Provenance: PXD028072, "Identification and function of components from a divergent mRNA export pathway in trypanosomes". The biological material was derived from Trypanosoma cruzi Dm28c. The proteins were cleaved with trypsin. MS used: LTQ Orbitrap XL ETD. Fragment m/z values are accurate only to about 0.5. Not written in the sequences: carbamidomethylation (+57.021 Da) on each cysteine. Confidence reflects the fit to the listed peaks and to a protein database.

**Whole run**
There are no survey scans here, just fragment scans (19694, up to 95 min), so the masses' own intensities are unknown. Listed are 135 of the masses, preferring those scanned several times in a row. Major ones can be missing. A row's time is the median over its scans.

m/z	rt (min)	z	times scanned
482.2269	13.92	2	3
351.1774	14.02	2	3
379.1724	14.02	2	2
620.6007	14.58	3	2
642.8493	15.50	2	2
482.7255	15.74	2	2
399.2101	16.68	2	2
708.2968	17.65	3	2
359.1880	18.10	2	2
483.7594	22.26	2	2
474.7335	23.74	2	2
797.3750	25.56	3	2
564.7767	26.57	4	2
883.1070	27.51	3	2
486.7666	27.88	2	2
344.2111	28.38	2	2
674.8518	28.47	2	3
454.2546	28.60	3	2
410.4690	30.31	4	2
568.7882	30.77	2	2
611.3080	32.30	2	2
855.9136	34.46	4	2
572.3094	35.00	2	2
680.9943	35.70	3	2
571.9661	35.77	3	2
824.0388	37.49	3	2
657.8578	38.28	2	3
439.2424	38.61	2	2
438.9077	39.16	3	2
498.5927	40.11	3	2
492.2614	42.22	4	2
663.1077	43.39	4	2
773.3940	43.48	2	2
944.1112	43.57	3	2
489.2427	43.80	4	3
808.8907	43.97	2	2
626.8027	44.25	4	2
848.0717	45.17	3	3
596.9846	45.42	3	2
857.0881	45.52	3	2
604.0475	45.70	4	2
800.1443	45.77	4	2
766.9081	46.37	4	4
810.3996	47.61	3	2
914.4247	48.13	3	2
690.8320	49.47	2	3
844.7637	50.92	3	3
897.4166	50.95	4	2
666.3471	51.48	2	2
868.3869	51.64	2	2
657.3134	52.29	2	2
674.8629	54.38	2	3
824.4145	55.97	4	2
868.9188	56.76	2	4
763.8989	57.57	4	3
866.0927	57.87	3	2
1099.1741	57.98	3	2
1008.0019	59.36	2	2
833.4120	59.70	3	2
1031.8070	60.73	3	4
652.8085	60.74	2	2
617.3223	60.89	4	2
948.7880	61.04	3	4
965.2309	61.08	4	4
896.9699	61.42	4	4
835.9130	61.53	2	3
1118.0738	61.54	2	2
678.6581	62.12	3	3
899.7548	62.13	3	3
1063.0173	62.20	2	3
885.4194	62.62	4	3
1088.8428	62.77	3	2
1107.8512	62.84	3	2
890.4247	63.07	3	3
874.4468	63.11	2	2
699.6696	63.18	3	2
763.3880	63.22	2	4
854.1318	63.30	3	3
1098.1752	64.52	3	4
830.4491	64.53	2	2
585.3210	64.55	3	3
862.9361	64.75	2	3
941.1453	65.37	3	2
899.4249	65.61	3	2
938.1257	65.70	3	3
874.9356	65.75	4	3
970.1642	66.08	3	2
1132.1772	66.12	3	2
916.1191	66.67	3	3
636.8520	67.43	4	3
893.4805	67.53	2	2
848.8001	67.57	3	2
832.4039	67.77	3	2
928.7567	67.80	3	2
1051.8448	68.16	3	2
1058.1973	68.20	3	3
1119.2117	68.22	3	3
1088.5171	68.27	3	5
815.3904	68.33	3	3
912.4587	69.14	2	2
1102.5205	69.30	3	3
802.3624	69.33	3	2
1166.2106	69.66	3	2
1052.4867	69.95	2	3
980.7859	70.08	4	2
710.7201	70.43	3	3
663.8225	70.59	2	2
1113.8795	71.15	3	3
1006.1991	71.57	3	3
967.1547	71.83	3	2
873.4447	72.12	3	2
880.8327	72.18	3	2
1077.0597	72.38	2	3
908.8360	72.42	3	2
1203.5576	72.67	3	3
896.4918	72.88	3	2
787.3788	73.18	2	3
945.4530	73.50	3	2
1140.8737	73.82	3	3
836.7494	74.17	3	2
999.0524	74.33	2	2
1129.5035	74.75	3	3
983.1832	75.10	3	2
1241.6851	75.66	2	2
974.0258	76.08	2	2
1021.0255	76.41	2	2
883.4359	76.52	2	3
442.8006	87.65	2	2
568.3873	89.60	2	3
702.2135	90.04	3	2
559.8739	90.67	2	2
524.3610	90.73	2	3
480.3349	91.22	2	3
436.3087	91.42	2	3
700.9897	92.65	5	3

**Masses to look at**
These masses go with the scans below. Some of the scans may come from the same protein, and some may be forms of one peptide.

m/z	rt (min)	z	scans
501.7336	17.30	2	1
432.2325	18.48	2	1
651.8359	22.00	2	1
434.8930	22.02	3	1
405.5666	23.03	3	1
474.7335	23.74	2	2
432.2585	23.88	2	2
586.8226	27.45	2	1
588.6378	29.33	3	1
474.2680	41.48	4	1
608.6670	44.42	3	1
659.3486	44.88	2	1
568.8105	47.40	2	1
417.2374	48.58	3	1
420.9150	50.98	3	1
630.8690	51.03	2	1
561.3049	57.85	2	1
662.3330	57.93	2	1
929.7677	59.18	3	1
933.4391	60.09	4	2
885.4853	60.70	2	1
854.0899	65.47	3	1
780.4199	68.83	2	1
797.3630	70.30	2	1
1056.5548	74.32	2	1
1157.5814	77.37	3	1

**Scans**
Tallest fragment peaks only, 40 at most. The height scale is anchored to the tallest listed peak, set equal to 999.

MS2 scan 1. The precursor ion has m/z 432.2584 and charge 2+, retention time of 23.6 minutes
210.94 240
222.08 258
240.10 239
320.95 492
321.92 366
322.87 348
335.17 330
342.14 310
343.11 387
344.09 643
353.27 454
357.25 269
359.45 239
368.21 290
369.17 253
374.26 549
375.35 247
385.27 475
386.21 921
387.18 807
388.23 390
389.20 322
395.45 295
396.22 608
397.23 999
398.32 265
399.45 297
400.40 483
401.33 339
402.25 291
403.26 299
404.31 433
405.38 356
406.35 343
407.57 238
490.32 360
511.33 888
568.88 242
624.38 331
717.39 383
Leading candidate: (pyro)-QKIHNLK - 95%
Protein: Paraflagellar rod protein 3 (TCDM_07792, V5BDW8)
Fragment ions: 374.26 y3+, 511.33 y4+, 624.38 y5+, 240.10 b2+, 353.27 b3+, 490.32 b4+, 717.39 b6+, 359.45 b6++, 357.25 y3-NH3+, 222.08 b2-H2O+

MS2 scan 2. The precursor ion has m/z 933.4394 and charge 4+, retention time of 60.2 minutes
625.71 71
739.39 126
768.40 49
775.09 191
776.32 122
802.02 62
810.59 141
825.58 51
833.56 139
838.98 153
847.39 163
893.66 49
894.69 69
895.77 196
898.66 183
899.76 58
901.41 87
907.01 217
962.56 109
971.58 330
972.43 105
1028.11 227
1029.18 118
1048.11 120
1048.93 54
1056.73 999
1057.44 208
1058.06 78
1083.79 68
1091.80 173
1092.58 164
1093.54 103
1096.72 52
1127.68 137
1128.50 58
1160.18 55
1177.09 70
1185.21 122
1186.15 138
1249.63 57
Leading candidate: ALEDFKESEEALDAAGIEFNHPVDENNEEVLTR - 90%
Protein: Paraflagellar rod protein 3 (TCDM_07792, V5BDW8)
Fragment ions: 907.01 y15++, 971.58 y16++, 1028.11 y17++, 1056.73 y18++, 1127.68 y20++, 1185.21 y21++, 1249.63 b11+, 739.39 b13++, 775.09 b14++, 810.59 b15++, 838.98 b16++, 895.77 b17++, 962.56 y16-H2O++, 833.56 y14++ or b7+

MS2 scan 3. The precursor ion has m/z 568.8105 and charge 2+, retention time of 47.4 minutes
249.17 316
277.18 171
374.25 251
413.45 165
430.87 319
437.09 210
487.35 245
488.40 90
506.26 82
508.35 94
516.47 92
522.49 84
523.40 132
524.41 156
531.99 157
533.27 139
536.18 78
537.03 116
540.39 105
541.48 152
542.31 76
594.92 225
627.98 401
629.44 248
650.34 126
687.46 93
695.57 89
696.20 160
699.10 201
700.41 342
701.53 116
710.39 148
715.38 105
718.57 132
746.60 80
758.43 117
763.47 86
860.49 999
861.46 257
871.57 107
Leading candidate: YICAAAILNK - 99%
Protein: Eukaryotic translation initiation factor 3 subunit E (TCDM_09509, V5BEE1)
Fragment ions: 374.25 y3+, 487.35 y4+, 629.44 y6+, 700.41 y7+, 860.49 y8+, 430.87 y8++, 277.18 b2+, 437.09 b3+, 508.35 b4+, 650.34 b6+, 763.47 b7+, 249.17 a2+, 488.40 y4+ iso1, 701.53 y7+ iso1, 861.46 y8+ iso1

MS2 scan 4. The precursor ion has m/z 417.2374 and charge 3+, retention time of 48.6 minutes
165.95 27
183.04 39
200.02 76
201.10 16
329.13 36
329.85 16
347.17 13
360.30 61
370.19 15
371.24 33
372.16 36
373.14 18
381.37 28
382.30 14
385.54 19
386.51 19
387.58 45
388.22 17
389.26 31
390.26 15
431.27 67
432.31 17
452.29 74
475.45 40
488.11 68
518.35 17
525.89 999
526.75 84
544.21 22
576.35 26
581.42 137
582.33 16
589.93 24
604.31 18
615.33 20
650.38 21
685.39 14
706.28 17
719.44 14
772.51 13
Leading candidate: AQFMDIIGVKK - 99%
Protein: Paraflagellar rod protein 3 (TCDM_07792, V5BDW8)
Fragment ions: 431.27 y4+, 544.21 y5+, 452.29 y8++, 525.89 y9++, 589.93 y10++, 200.02 b2+, 488.11 b9++, 183.04 b2-NH3+, 432.31 y4+ iso1

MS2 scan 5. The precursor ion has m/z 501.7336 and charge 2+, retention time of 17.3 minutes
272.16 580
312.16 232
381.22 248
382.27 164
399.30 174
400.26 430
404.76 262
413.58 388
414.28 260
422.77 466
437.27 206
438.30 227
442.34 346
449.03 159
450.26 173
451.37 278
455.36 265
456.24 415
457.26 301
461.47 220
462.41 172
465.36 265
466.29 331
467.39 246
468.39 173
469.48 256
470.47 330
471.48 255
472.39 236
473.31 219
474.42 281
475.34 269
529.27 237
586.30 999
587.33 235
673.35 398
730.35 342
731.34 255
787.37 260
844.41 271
Leading candidate: TGGGGSGEQPR - 99%
Protein: Paraflagellar rod protein 3 (TCDM_07792, V5BDW8)
Fragment ions: 272.16 y2+, 400.26 y3+, 529.27 y4+, 586.30 y5+, 673.35 y6+, 730.35 y7+, 787.37 y8+, 844.41 y9+, 422.77 y9++, 451.37 y10++, 312.16 b5-H2O+, 456.24 b7-H2O+, 587.33 y5+ iso1

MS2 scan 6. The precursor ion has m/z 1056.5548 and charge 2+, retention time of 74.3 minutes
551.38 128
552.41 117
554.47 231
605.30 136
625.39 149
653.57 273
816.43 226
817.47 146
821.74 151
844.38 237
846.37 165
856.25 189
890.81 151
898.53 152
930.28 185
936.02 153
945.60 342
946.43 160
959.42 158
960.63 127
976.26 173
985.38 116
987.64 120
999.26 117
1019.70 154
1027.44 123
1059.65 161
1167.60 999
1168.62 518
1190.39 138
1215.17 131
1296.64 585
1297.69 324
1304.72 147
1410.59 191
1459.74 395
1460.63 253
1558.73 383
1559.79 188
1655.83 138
Leading candidate: GAAAALVVYELPLYETFER - 90%
Protein: Ras-related protein rab-5 (TCDM_07749, V5D9W7)
Fragment ions: 844.38 y6+, 1167.60 y9+, 1296.64 y10+, 1459.74 y11+, 1558.73 y12+, 554.47 b7+, 653.57 b8+, 816.43 b9+, 945.60 b10+, 625.39 a8+, 817.47 b9+ iso1, 946.43 b10+ iso1, 1168.62 y9+ iso1, 1297.69 y10+ iso1, 1460.63 y11+ iso1, 1559.79 y12+ iso1

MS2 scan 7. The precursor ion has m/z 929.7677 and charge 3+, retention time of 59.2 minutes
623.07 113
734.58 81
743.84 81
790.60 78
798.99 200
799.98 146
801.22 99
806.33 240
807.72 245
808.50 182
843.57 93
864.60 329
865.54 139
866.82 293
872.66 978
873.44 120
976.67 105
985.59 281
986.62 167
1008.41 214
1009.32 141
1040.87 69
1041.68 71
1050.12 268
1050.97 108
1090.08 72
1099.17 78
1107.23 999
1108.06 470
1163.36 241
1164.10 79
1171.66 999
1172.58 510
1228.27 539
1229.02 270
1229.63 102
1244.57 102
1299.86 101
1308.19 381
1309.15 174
Leading candidate: TACLENEELIQELHVSDWSETQR - 99%
Protein: Paraflagellar rod protein 3 (TCDM_07792, V5BDW8)
Fragment ions: 806.33 y6+, 1008.41 y8+, 1244.57 y10+, 743.84 y12++, 807.72 y13++, 864.60 y14++, 985.59 y16++, 1050.12 y17++, 1171.66 y19++, 1228.27 y20++, 1308.19 y21++, 872.66 y21+++, 798.99 y13-H2O++, 976.67 y16-H2O++, 1040.87 y17-H2O++, 1107.23 y18++ or y9+, 1009.32 y8+ iso1

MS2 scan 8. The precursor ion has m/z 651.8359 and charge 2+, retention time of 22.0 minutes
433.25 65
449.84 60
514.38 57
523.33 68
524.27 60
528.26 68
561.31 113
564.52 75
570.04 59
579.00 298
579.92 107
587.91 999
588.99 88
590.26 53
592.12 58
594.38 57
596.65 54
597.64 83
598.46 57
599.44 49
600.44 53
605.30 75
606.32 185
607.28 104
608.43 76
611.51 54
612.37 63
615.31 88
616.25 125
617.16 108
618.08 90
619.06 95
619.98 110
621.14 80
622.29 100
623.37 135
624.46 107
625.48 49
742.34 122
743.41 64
Leading candidate: RIEEVDREEK - 90%
Protein: Paraflagellar rod protein 3 (TCDM_07792, V5BDW8)
Fragment ions: 561.31 y4+, 528.26 b4+, 742.34 b6+, 743.41 b6+ iso1

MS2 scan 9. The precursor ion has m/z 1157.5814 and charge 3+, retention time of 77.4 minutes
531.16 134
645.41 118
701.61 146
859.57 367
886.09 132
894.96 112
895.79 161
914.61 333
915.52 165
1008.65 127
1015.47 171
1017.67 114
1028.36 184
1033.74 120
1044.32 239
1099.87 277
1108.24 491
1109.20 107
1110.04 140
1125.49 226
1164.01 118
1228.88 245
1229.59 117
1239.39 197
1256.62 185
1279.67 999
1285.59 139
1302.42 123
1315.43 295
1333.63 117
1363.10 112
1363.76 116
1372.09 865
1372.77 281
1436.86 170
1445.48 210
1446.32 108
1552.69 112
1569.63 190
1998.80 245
Leading candidate: (pyro)-QIEDIM(ox)NATQIQNALASTDDQIKTQLAQLEK - 90%
Protein: Paraflagellar rod protein 3 (TCDM_07792, V5BDW8)
Fragment ions: 701.61 y6+, 859.57 y15++, 894.96 y16++, 1044.32 y19++, 1108.24 y20++, 1228.88 y22++, 1279.67 y23++, 1372.09 y25++, 1445.48 y26++, 914.61 b8+, 1015.47 b9+, 1256.62 b11+, 1569.63 b14+, 886.09 y16-H2O++, 1125.49 b10-H2O+, 1552.69 b14-NH3+, 915.52 b8+ iso1

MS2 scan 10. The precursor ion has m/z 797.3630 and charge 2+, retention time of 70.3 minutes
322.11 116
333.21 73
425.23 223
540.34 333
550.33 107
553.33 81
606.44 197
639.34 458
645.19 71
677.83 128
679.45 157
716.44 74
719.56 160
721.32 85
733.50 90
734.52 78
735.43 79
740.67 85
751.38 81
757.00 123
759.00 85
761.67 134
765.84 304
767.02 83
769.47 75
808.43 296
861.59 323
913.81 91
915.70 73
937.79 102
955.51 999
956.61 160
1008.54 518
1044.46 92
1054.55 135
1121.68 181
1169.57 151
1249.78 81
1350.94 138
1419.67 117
Leading candidate: (pyro)-QQNADVFEEDIFR - 99%
Protein: Eukaryotic translation initiation factor 3 subunit E (TCDM_09509, V5BEE1)
Fragment ions: 322.11 y2+, 550.33 y4+, 679.45 y5+, 808.43 y6+, 955.51 y7+, 1054.55 y8+, 1169.57 y9+, 677.83 y11++, 425.23 b4+, 540.34 b5+, 639.34 b6+, 1044.46 b9+, 1419.67 b12+, 769.47 b7-NH3+, 956.61 y7+ iso1

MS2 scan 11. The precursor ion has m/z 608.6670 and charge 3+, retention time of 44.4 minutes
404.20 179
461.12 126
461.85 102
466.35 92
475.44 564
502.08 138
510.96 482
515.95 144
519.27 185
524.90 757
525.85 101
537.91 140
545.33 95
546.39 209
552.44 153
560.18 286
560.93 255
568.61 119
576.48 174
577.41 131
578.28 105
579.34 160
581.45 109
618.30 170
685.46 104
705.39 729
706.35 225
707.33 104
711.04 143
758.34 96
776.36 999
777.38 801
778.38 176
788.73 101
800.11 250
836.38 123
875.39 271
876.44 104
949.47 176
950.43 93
Leading candidate: GAHLKAEELVASVDVGTK - 99%
Protein: Paraflagellar rod protein 3 (TCDM_07792, V5BDW8)
Fragment ions: 404.20 y4+, 519.27 y5+, 618.30 y6+, 705.39 y7+, 776.36 y8+, 875.39 y9+, 836.38 b8+, 949.47 b9+, 475.44 b9++, 524.90 b10++, 711.04 b14++, 758.34 y8-H2O+, 466.35 b9-H2O++, 706.35 y7+ iso1, 876.44 y9+ iso1, 950.43 b9+ iso1

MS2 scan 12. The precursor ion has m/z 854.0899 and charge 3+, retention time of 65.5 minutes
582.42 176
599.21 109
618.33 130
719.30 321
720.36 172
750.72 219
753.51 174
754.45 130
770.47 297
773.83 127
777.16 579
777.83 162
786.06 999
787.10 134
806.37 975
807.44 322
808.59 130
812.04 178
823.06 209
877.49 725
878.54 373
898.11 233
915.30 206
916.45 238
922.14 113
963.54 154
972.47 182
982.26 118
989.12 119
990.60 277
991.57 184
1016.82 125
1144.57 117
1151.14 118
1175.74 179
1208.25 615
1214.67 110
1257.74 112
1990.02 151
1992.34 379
Leading candidate: QIEDIMNATQIQNALASTDDQIK - 99%
Protein: Paraflagellar rod protein 3 (TCDM_07792, V5BDW8)
Fragment ions: 618.33 y5+, 719.30 y6+, 806.37 y7+, 877.49 y8+, 990.60 y9+, 1175.74 y11+, 916.45 y17++, 599.21 b5+, 915.30 b8+, 1144.57 b10+, 1257.74 b11+, 750.72 b13++, 786.06 b14++, 582.42 b5-NH3+, 777.16 b14-H2O++, 1151.14 b21++ or y21-H2O++, 720.36 y6+ iso1, 807.44 y7+ iso1, 878.54 y8+ iso1, 991.57 y9+ iso1

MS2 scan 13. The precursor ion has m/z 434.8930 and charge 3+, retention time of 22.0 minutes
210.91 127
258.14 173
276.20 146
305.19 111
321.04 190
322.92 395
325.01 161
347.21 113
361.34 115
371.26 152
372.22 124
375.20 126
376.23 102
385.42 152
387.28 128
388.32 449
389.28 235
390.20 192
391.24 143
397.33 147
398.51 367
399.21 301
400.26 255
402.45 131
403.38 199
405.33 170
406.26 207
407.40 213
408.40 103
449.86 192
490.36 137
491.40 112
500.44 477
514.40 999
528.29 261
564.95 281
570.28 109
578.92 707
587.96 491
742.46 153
Leading candidate: RIEEVDREEK - 99%
Protein: Paraflagellar rod protein 3 (TCDM_07792, V5BDW8)
Fragment ions: 276.20 y2+, 405.33 y3+, 388.32 y6++, 399.21 b3+, 528.29 b4+, 742.46 b6+, 449.86 b7++, 514.40 b8++, 578.92 b9++, 258.14 y2-H2O+, 387.28 y3-H2O+, 371.26 a3+

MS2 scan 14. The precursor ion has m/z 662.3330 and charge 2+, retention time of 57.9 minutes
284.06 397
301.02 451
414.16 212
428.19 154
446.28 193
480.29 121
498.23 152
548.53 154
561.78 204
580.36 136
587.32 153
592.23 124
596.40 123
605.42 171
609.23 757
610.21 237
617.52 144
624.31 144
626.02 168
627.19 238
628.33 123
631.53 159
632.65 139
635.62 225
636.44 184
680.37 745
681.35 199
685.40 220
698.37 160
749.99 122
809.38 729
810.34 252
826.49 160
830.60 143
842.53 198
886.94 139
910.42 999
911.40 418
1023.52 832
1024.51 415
Leading candidate: WNLTEAYDLAK - 99%
Protein: Paraflagellar rod protein 3 (TCDM_07792, V5BDW8)
Fragment ions: 446.28 y4+, 609.23 y5+, 680.37 y6+, 809.38 y7+, 910.42 y8+, 1023.52 y9+, 301.02 b2+, 414.16 b3+, 428.19 y4-H2O+, 592.23 y5-NH3+, 284.06 b2-NH3+, 498.23 b4-NH3+, 627.19 b5-NH3+, 698.37 b6-NH3+, 610.21 y5+ iso1, 628.33 b5-NH3+ iso1, 681.35 y6+ iso1, 810.34 y7+ iso1, 911.40 y8+ iso1, 1024.51 y9+ iso1

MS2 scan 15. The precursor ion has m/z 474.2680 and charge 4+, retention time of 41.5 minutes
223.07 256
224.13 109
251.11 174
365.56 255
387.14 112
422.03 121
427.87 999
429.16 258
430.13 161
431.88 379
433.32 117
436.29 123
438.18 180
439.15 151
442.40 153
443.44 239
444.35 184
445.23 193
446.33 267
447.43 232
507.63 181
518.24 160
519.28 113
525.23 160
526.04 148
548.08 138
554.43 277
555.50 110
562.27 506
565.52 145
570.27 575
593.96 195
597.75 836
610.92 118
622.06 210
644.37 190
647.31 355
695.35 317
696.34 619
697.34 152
Leading candidate: SVHQTVLDKLEVVDRR - 99%
Protein: Eukaryotic translation initiation factor 3 subunit E (TCDM_09509, V5BEE1)
Fragment ions: 446.33 y3+, 644.37 y5+, 565.52 y9++, 622.06 y10++, 570.27 y14+++, 431.88 b8-H2O++

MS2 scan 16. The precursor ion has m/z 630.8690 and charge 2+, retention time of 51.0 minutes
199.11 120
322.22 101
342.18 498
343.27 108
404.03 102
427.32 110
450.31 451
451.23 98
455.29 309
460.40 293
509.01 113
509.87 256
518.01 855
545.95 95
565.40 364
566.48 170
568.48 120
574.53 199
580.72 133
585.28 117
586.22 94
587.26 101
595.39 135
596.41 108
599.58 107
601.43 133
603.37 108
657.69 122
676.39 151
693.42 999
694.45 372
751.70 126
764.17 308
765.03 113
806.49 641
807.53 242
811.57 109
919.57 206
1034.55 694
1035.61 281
Leading candidate: LIDLIQDKFR - 99%
Protein: Paraflagellar rod protein 3 (TCDM_07792, V5BDW8)
Fragment ions: 322.22 y2+, 450.31 y3+, 565.40 y4+, 693.42 y5+, 806.49 y6+, 404.03 y6++, 919.57 y7+, 460.40 y7++, 1034.55 y8+, 518.01 y8++, 574.53 y9++, 342.18 b3+, 455.29 b4+, 568.48 b5+, 811.57 b7+, 676.39 y5-NH3+, 509.01 y8-H2O++, 199.11 a2+, 427.32 a4+, 451.23 y3+ iso1, 566.48 y4+ iso1, 694.45 y5+ iso1, 807.53 y6+ iso1, 1035.61 y8+ iso1

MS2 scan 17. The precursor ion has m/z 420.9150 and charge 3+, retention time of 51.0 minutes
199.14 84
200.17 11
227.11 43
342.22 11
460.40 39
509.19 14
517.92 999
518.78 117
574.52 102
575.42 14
Same neutral mass as scan 16, at another charge and at about the same time. The peaks in common include scan 16's b3+, y7++, y8++ and y9++.
Leading candidate: LIDLIQDKFR - 90%
Protein: Paraflagellar rod protein 3 (TCDM_07792, V5BDW8)
Fragment ions: 460.40 y7++, 517.92 y8++, 574.52 y9++, 227.11 b2+, 342.22 b3+, 199.14 a2+

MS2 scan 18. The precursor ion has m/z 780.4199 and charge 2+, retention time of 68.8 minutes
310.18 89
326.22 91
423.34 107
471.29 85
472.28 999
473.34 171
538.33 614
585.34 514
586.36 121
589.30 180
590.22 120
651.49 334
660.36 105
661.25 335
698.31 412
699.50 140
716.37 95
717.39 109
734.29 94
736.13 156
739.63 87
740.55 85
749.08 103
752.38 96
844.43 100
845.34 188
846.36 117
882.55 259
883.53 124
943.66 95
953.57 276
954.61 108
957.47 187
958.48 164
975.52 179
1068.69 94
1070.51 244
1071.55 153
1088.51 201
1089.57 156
Leading candidate: QSFEDALALLPEVK - 99%
Protein: Eukaryotic translation initiation factor 3 subunit E (TCDM_09509, V5BEE1)
Fragment ions: 472.28 y4+, 585.34 y5+, 698.31 y6+, 882.55 y8+, 953.57 y9+, 1068.69 y10+, 716.37 y13++, 975.52 b9+, 1088.51 b10+, 589.30 b5-H2O+, 661.25 b6-NH3+, 844.43 b8-H2O+, 845.34 b8-NH3+, 957.47 b9-H2O+, 1070.51 b10-H2O+, 473.34 y4+ iso1, 586.36 y5+ iso1, 699.50 y6+ iso1, 846.36 b8-NH3+ iso1, 883.53 y8+ iso1, 954.61 y9+ iso1, 1089.57 b10+ iso1

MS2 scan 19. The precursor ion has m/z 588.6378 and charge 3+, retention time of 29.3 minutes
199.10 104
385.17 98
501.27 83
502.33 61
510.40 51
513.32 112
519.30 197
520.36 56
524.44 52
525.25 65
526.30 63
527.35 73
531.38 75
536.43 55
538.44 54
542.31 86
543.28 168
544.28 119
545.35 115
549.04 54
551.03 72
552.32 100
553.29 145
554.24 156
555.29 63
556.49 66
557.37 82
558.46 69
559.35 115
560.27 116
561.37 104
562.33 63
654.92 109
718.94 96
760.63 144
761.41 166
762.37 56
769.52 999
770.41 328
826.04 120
Leading candidate: LITKCEEENQPFKK - 99%
Protein: Paraflagellar rod protein 3 (TCDM_07792, V5BDW8)
Fragment ions: 519.30 y4+, 761.41 y6+, 510.40 y8++, 654.92 y10++, 718.94 y11++, 769.52 y12++, 513.32 y12+++, 826.04 y13++, 559.35 b9++, 199.10 a2+, 501.27 y4-H2O+ or y8-H2O++, 520.36 y4+ iso1, 762.37 y6+ iso1

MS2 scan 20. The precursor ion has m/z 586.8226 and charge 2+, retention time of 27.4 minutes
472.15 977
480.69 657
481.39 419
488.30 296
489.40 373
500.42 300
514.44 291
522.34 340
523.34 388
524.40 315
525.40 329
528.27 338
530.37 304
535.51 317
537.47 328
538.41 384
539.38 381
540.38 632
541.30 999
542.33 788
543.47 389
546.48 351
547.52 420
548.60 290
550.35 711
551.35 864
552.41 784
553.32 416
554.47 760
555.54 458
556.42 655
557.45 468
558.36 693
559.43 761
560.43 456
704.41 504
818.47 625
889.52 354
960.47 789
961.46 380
Leading candidate: LVAANSQNTVR - 99%
Protein: Ras-related protein rab-5 (TCDM_07749, V5D9W7)
Fragment ions: 489.40 y4+, 704.41 y6+, 818.47 y7+, 889.52 y8+, 960.47 y9+, 530.37 y10++, 556.42 b6+, 961.46 y9+ iso1

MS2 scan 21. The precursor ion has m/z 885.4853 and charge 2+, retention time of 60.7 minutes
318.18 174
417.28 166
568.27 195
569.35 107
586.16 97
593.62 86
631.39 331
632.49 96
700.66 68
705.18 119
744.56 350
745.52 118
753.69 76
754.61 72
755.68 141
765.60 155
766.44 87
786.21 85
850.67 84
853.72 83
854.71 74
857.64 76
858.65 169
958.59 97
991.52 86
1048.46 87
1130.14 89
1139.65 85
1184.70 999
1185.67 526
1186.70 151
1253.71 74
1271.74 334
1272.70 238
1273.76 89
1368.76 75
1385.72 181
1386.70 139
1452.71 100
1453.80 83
Leading candidate: ELAANSPETIITLVGNK - 99%
Protein: Ras-related protein rab-5 (TCDM_07749, V5D9W7)
Fragment ions: 318.18 y3+, 417.28 y4+, 631.39 y6+, 744.56 y7+, 857.64 y8+, 958.59 y9+, 1184.70 y11+, 1271.74 y12+, 1385.72 y13+, 586.16 b6+, 1139.65 b11+, 1452.71 b14+, 1253.71 y12-H2O+, 1368.76 y13-NH3+, 568.27 b6-H2O+, 632.49 y6+ iso1, 745.52 y7+ iso1, 1185.67 y11+ iso1, 1272.70 y12+ iso1, 1386.70 y13+ iso1, 1453.80 b14+ iso1

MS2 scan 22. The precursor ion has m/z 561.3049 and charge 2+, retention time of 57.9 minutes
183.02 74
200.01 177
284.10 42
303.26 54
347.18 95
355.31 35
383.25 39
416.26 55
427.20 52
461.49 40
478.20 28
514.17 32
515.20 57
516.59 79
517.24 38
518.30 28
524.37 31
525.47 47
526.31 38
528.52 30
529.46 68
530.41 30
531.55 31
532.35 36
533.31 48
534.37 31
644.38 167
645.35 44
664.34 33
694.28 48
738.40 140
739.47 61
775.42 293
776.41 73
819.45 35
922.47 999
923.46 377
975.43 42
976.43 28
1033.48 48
Against scan 4, the neutral mass is about 128.10 Da lighter. Shared peaks include scan 4's b2+. Moved by the same mass: that scan's y4+ to 303.26 (y3+ here), y5+ to 416.26 (y4+ here).
Leading candidate: AQFMDIIGVK - 99%
Protein: Paraflagellar rod protein 3 (TCDM_07792, V5BDW8)
Fragment ions: 303.26 y3+, 416.26 y4+, 529.46 y5+, 644.38 y6+, 775.42 y7+, 922.47 y8+, 200.01 b2+, 347.18 b3+, 478.20 b4+, 819.45 b7+, 975.43 b9+, 1033.48 y9-NH3+, 183.02 b2-NH3+, 530.41 y5+ iso1, 645.35 y6+ iso1, 776.41 y7+ iso1, 923.46 y8+ iso1, 976.43 b9+ iso1

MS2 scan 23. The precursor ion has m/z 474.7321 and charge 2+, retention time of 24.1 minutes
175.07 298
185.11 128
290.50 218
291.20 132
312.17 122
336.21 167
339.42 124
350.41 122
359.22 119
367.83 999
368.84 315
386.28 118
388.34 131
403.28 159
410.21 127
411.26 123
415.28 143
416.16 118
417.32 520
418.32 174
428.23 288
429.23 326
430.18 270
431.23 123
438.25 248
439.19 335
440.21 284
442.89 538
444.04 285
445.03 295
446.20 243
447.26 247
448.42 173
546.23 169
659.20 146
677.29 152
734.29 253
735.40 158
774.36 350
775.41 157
Leading candidate: RMEEIDR - 40%
Protein: Paraflagellar rod protein 3 (TCDM_07792, V5BDW8), if the peptide is right
Fragment ions: 175.07 y1+, 403.28 y3+, 417.32 b3+, 546.23 b4+, 659.20 b5+, 774.36 b6+, 386.28 y3-NH3+, 418.32 b3+ iso1, 775.41 b6+ iso1

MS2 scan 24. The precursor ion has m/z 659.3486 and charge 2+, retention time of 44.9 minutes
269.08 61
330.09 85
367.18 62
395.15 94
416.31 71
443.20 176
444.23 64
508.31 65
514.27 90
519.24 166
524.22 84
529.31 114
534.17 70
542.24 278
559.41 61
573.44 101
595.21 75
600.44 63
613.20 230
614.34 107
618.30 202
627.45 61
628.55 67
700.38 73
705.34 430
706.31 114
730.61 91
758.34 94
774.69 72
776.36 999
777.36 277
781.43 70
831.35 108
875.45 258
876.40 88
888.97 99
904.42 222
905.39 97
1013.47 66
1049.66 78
Compared with scan 11, this peptide measures about 506.30 Da lighter. The peaks in common include that scan's y5+, y6+, y7+, y8+ and y9+. Shifted by that mass: scan 11's b8+ to 330.09 (b3+ here), b9+ to 443.20 (b4+ here).
Leading candidate: AEELVASVDVGTK - 99%
Protein: Paraflagellar rod protein 3 (TCDM_07792, V5BDW8)
Fragment ions: 519.24 y5+, 618.30 y6+, 705.34 y7+, 776.36 y8+, 875.45 y9+, 559.41 y11++, 330.09 b3+, 443.20 b4+, 542.24 b5+, 613.20 b6+, 700.38 b7+, 1013.47 b10+, 600.44 y6-H2O+, 758.34 y8-H2O+, 524.22 b5-H2O+, 595.21 b6-H2O+, 781.43 b8-H2O+, 514.27 a5+, 444.23 b4+ iso1, 614.34 b6+ iso1, 706.31 y7+ iso1, 777.36 y8+ iso1, 876.40 y9+ iso1

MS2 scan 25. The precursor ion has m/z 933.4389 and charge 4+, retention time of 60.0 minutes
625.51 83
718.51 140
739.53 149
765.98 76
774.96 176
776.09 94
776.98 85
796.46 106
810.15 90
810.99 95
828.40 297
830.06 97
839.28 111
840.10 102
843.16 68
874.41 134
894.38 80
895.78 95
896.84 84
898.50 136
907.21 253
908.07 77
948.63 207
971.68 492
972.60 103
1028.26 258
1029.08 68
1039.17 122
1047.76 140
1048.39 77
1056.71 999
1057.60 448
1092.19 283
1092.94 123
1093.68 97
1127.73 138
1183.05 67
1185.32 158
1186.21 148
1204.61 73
The same precursor as scan 2 and at about the same time. Shared peaks include scan 2's b16++, b17++, y15++, y16++, y17++, y18++, y20++ and y21++.
Leading candidate: ALEDFKESEEALDAAGIEFNHPVDENNEEVLTR - 90%
Protein: Paraflagellar rod protein 3 (TCDM_07792, V5BDW8)
Fragment ions: 907.21 y15++, 971.68 y16++, 1028.26 y17++, 1056.71 y18++, 1092.19 y19++, 1127.73 y20++, 1185.32 y21++, 828.40 y22+++, 1183.05 y31+++, 625.51 b11++, 739.53 b13++, 774.96 b14++, 839.28 b16++, 895.78 b17++, 830.06 b16-H2O++

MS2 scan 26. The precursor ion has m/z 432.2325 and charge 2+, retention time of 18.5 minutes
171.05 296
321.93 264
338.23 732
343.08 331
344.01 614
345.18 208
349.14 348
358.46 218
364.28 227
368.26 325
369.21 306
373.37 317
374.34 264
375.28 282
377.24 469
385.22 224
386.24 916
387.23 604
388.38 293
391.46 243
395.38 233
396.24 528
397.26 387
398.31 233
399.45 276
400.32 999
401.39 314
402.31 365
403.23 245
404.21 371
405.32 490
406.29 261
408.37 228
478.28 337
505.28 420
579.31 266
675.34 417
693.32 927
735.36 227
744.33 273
Leading candidate: VANTTTTR - 99%
Protein: Eukaryotic translation initiation factor 3 subunit E (TCDM_09509, V5BEE1)
Fragment ions: 377.24 y3+, 478.28 y4+, 579.31 y5+, 693.32 y6+, 171.05 b2+, 386.24 b4+

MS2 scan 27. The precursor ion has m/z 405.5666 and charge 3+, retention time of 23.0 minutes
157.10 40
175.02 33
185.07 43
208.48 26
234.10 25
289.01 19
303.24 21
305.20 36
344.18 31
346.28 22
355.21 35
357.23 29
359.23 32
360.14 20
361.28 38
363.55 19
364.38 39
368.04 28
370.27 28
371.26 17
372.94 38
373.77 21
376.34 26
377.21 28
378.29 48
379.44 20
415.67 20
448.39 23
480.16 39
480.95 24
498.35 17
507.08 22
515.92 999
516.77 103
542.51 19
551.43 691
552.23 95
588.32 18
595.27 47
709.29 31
Leading candidate: IAAEREEIKR - 50%; alternatively IAAEREELKR - 50%
Mass alone cannot separate the I and L versions.
Protein: Paraflagellar rod protein 3 (TCDM_07792, V5BDW8)
Fragment ions (first sequence): 175.02 y1+, 303.24 y2+, 515.92 y8++, 551.43 y9++, 185.07 b2+

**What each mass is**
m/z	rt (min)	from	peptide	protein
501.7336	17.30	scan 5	TGGGGSGEQPR	Paraflagellar rod protein 3 (V5BDW8)
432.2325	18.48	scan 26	VANTTTTR	Eukaryotic translation initiation factor 3 subunit E (V5BEE1)
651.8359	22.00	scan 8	RIEEVDREEK	Paraflagellar rod protein 3 (V5BDW8)
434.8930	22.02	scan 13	RIEEVDREEK	Paraflagellar rod protein 3 (V5BDW8)
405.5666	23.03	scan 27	IAAEREEIKR (I or L uncertain)	Paraflagellar rod protein 3 (V5BDW8)
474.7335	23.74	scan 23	RMEEIDR (only a guess)	Paraflagellar rod protein 3 (V5BDW8), if the peptide is right
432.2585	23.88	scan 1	(pyro)-QKIHNLK	Paraflagellar rod protein 3 (V5BDW8)
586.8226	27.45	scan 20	LVAANSQNTVR	Ras-related protein rab-5 (V5D9W7)
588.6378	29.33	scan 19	LITKCEEENQPFKK	Paraflagellar rod protein 3 (V5BDW8)
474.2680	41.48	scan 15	SVHQTVLDKLEVVDRR	Eukaryotic translation initiation factor 3 subunit E (V5BEE1)
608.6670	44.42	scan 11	GAHLKAEELVASVDVGTK	Paraflagellar rod protein 3 (V5BDW8)
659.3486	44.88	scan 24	AEELVASVDVGTK	Paraflagellar rod protein 3 (V5BDW8)
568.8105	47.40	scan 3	YICAAAILNK	Eukaryotic translation initiation factor 3 subunit E (V5BEE1)
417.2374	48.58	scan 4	AQFMDIIGVKK	Paraflagellar rod protein 3 (V5BDW8)
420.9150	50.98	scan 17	LIDLIQDKFR	Paraflagellar rod protein 3 (V5BDW8)
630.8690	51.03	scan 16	LIDLIQDKFR	Paraflagellar rod protein 3 (V5BDW8)
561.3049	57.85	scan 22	AQFMDIIGVK	Paraflagellar rod protein 3 (V5BDW8)
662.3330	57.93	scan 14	WNLTEAYDLAK	Paraflagellar rod protein 3 (V5BDW8)
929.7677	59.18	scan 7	TACLENEELIQELHVSDWSETQR	Paraflagellar rod protein 3 (V5BDW8)
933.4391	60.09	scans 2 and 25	ALEDFKESEEALDAAGIEFNHPVDENNEEVLTR	Paraflagellar rod protein 3 (V5BDW8)
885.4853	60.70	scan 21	ELAANSPETIITLVGNK	Ras-related protein rab-5 (V5D9W7)
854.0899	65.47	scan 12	QIEDIMNATQIQNALASTDDQIK	Paraflagellar rod protein 3 (V5BDW8)
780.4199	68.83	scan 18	QSFEDALALLPEVK	Eukaryotic translation initiation factor 3 subunit E (V5BEE1)
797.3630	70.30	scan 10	(pyro)-QQNADVFEEDIFR	Eukaryotic translation initiation factor 3 subunit E (V5BEE1)
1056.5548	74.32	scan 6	GAAAALVVYELPLYETFER	Ras-related protein rab-5 (V5D9W7)
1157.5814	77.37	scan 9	(pyro)-QIEDIM(ox)NATQIQNALASTDDQIKTQLAQLEK	Paraflagellar rod protein 3 (V5BDW8)

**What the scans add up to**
- Scans 1, 2, 4, 5, 7, 8, 9, 11, 12, 13, 14, 16, 17, 19, 22, 24, 25 and 27: 15 peptides of Paraflagellar rod protein 3 (TCDM_07792, V5BDW8). These scans cover residues 15-21, 24-46, 51-79, 100-110, 165-195, 226-249, 346-355, 502-534, 553-562 and 568-578 of its 589 residues. Scan 23 may belong here too.
- Scans 3, 10, 15, 18 and 26: 5 peptides of Eukaryotic translation initiation factor 3 subunit E (TCDM_09509, V5BEE1). These scans cover residues 182-202, 253-262, 296-309 and 392-407 of its 407 residues.
- Scans 6, 20 and 21: 3 peptides of Ras-related protein rab-5 (TCDM_07749, V5D9W7). These scans cover residues 82-100, 107-123 and 170-180 of its 200 residues.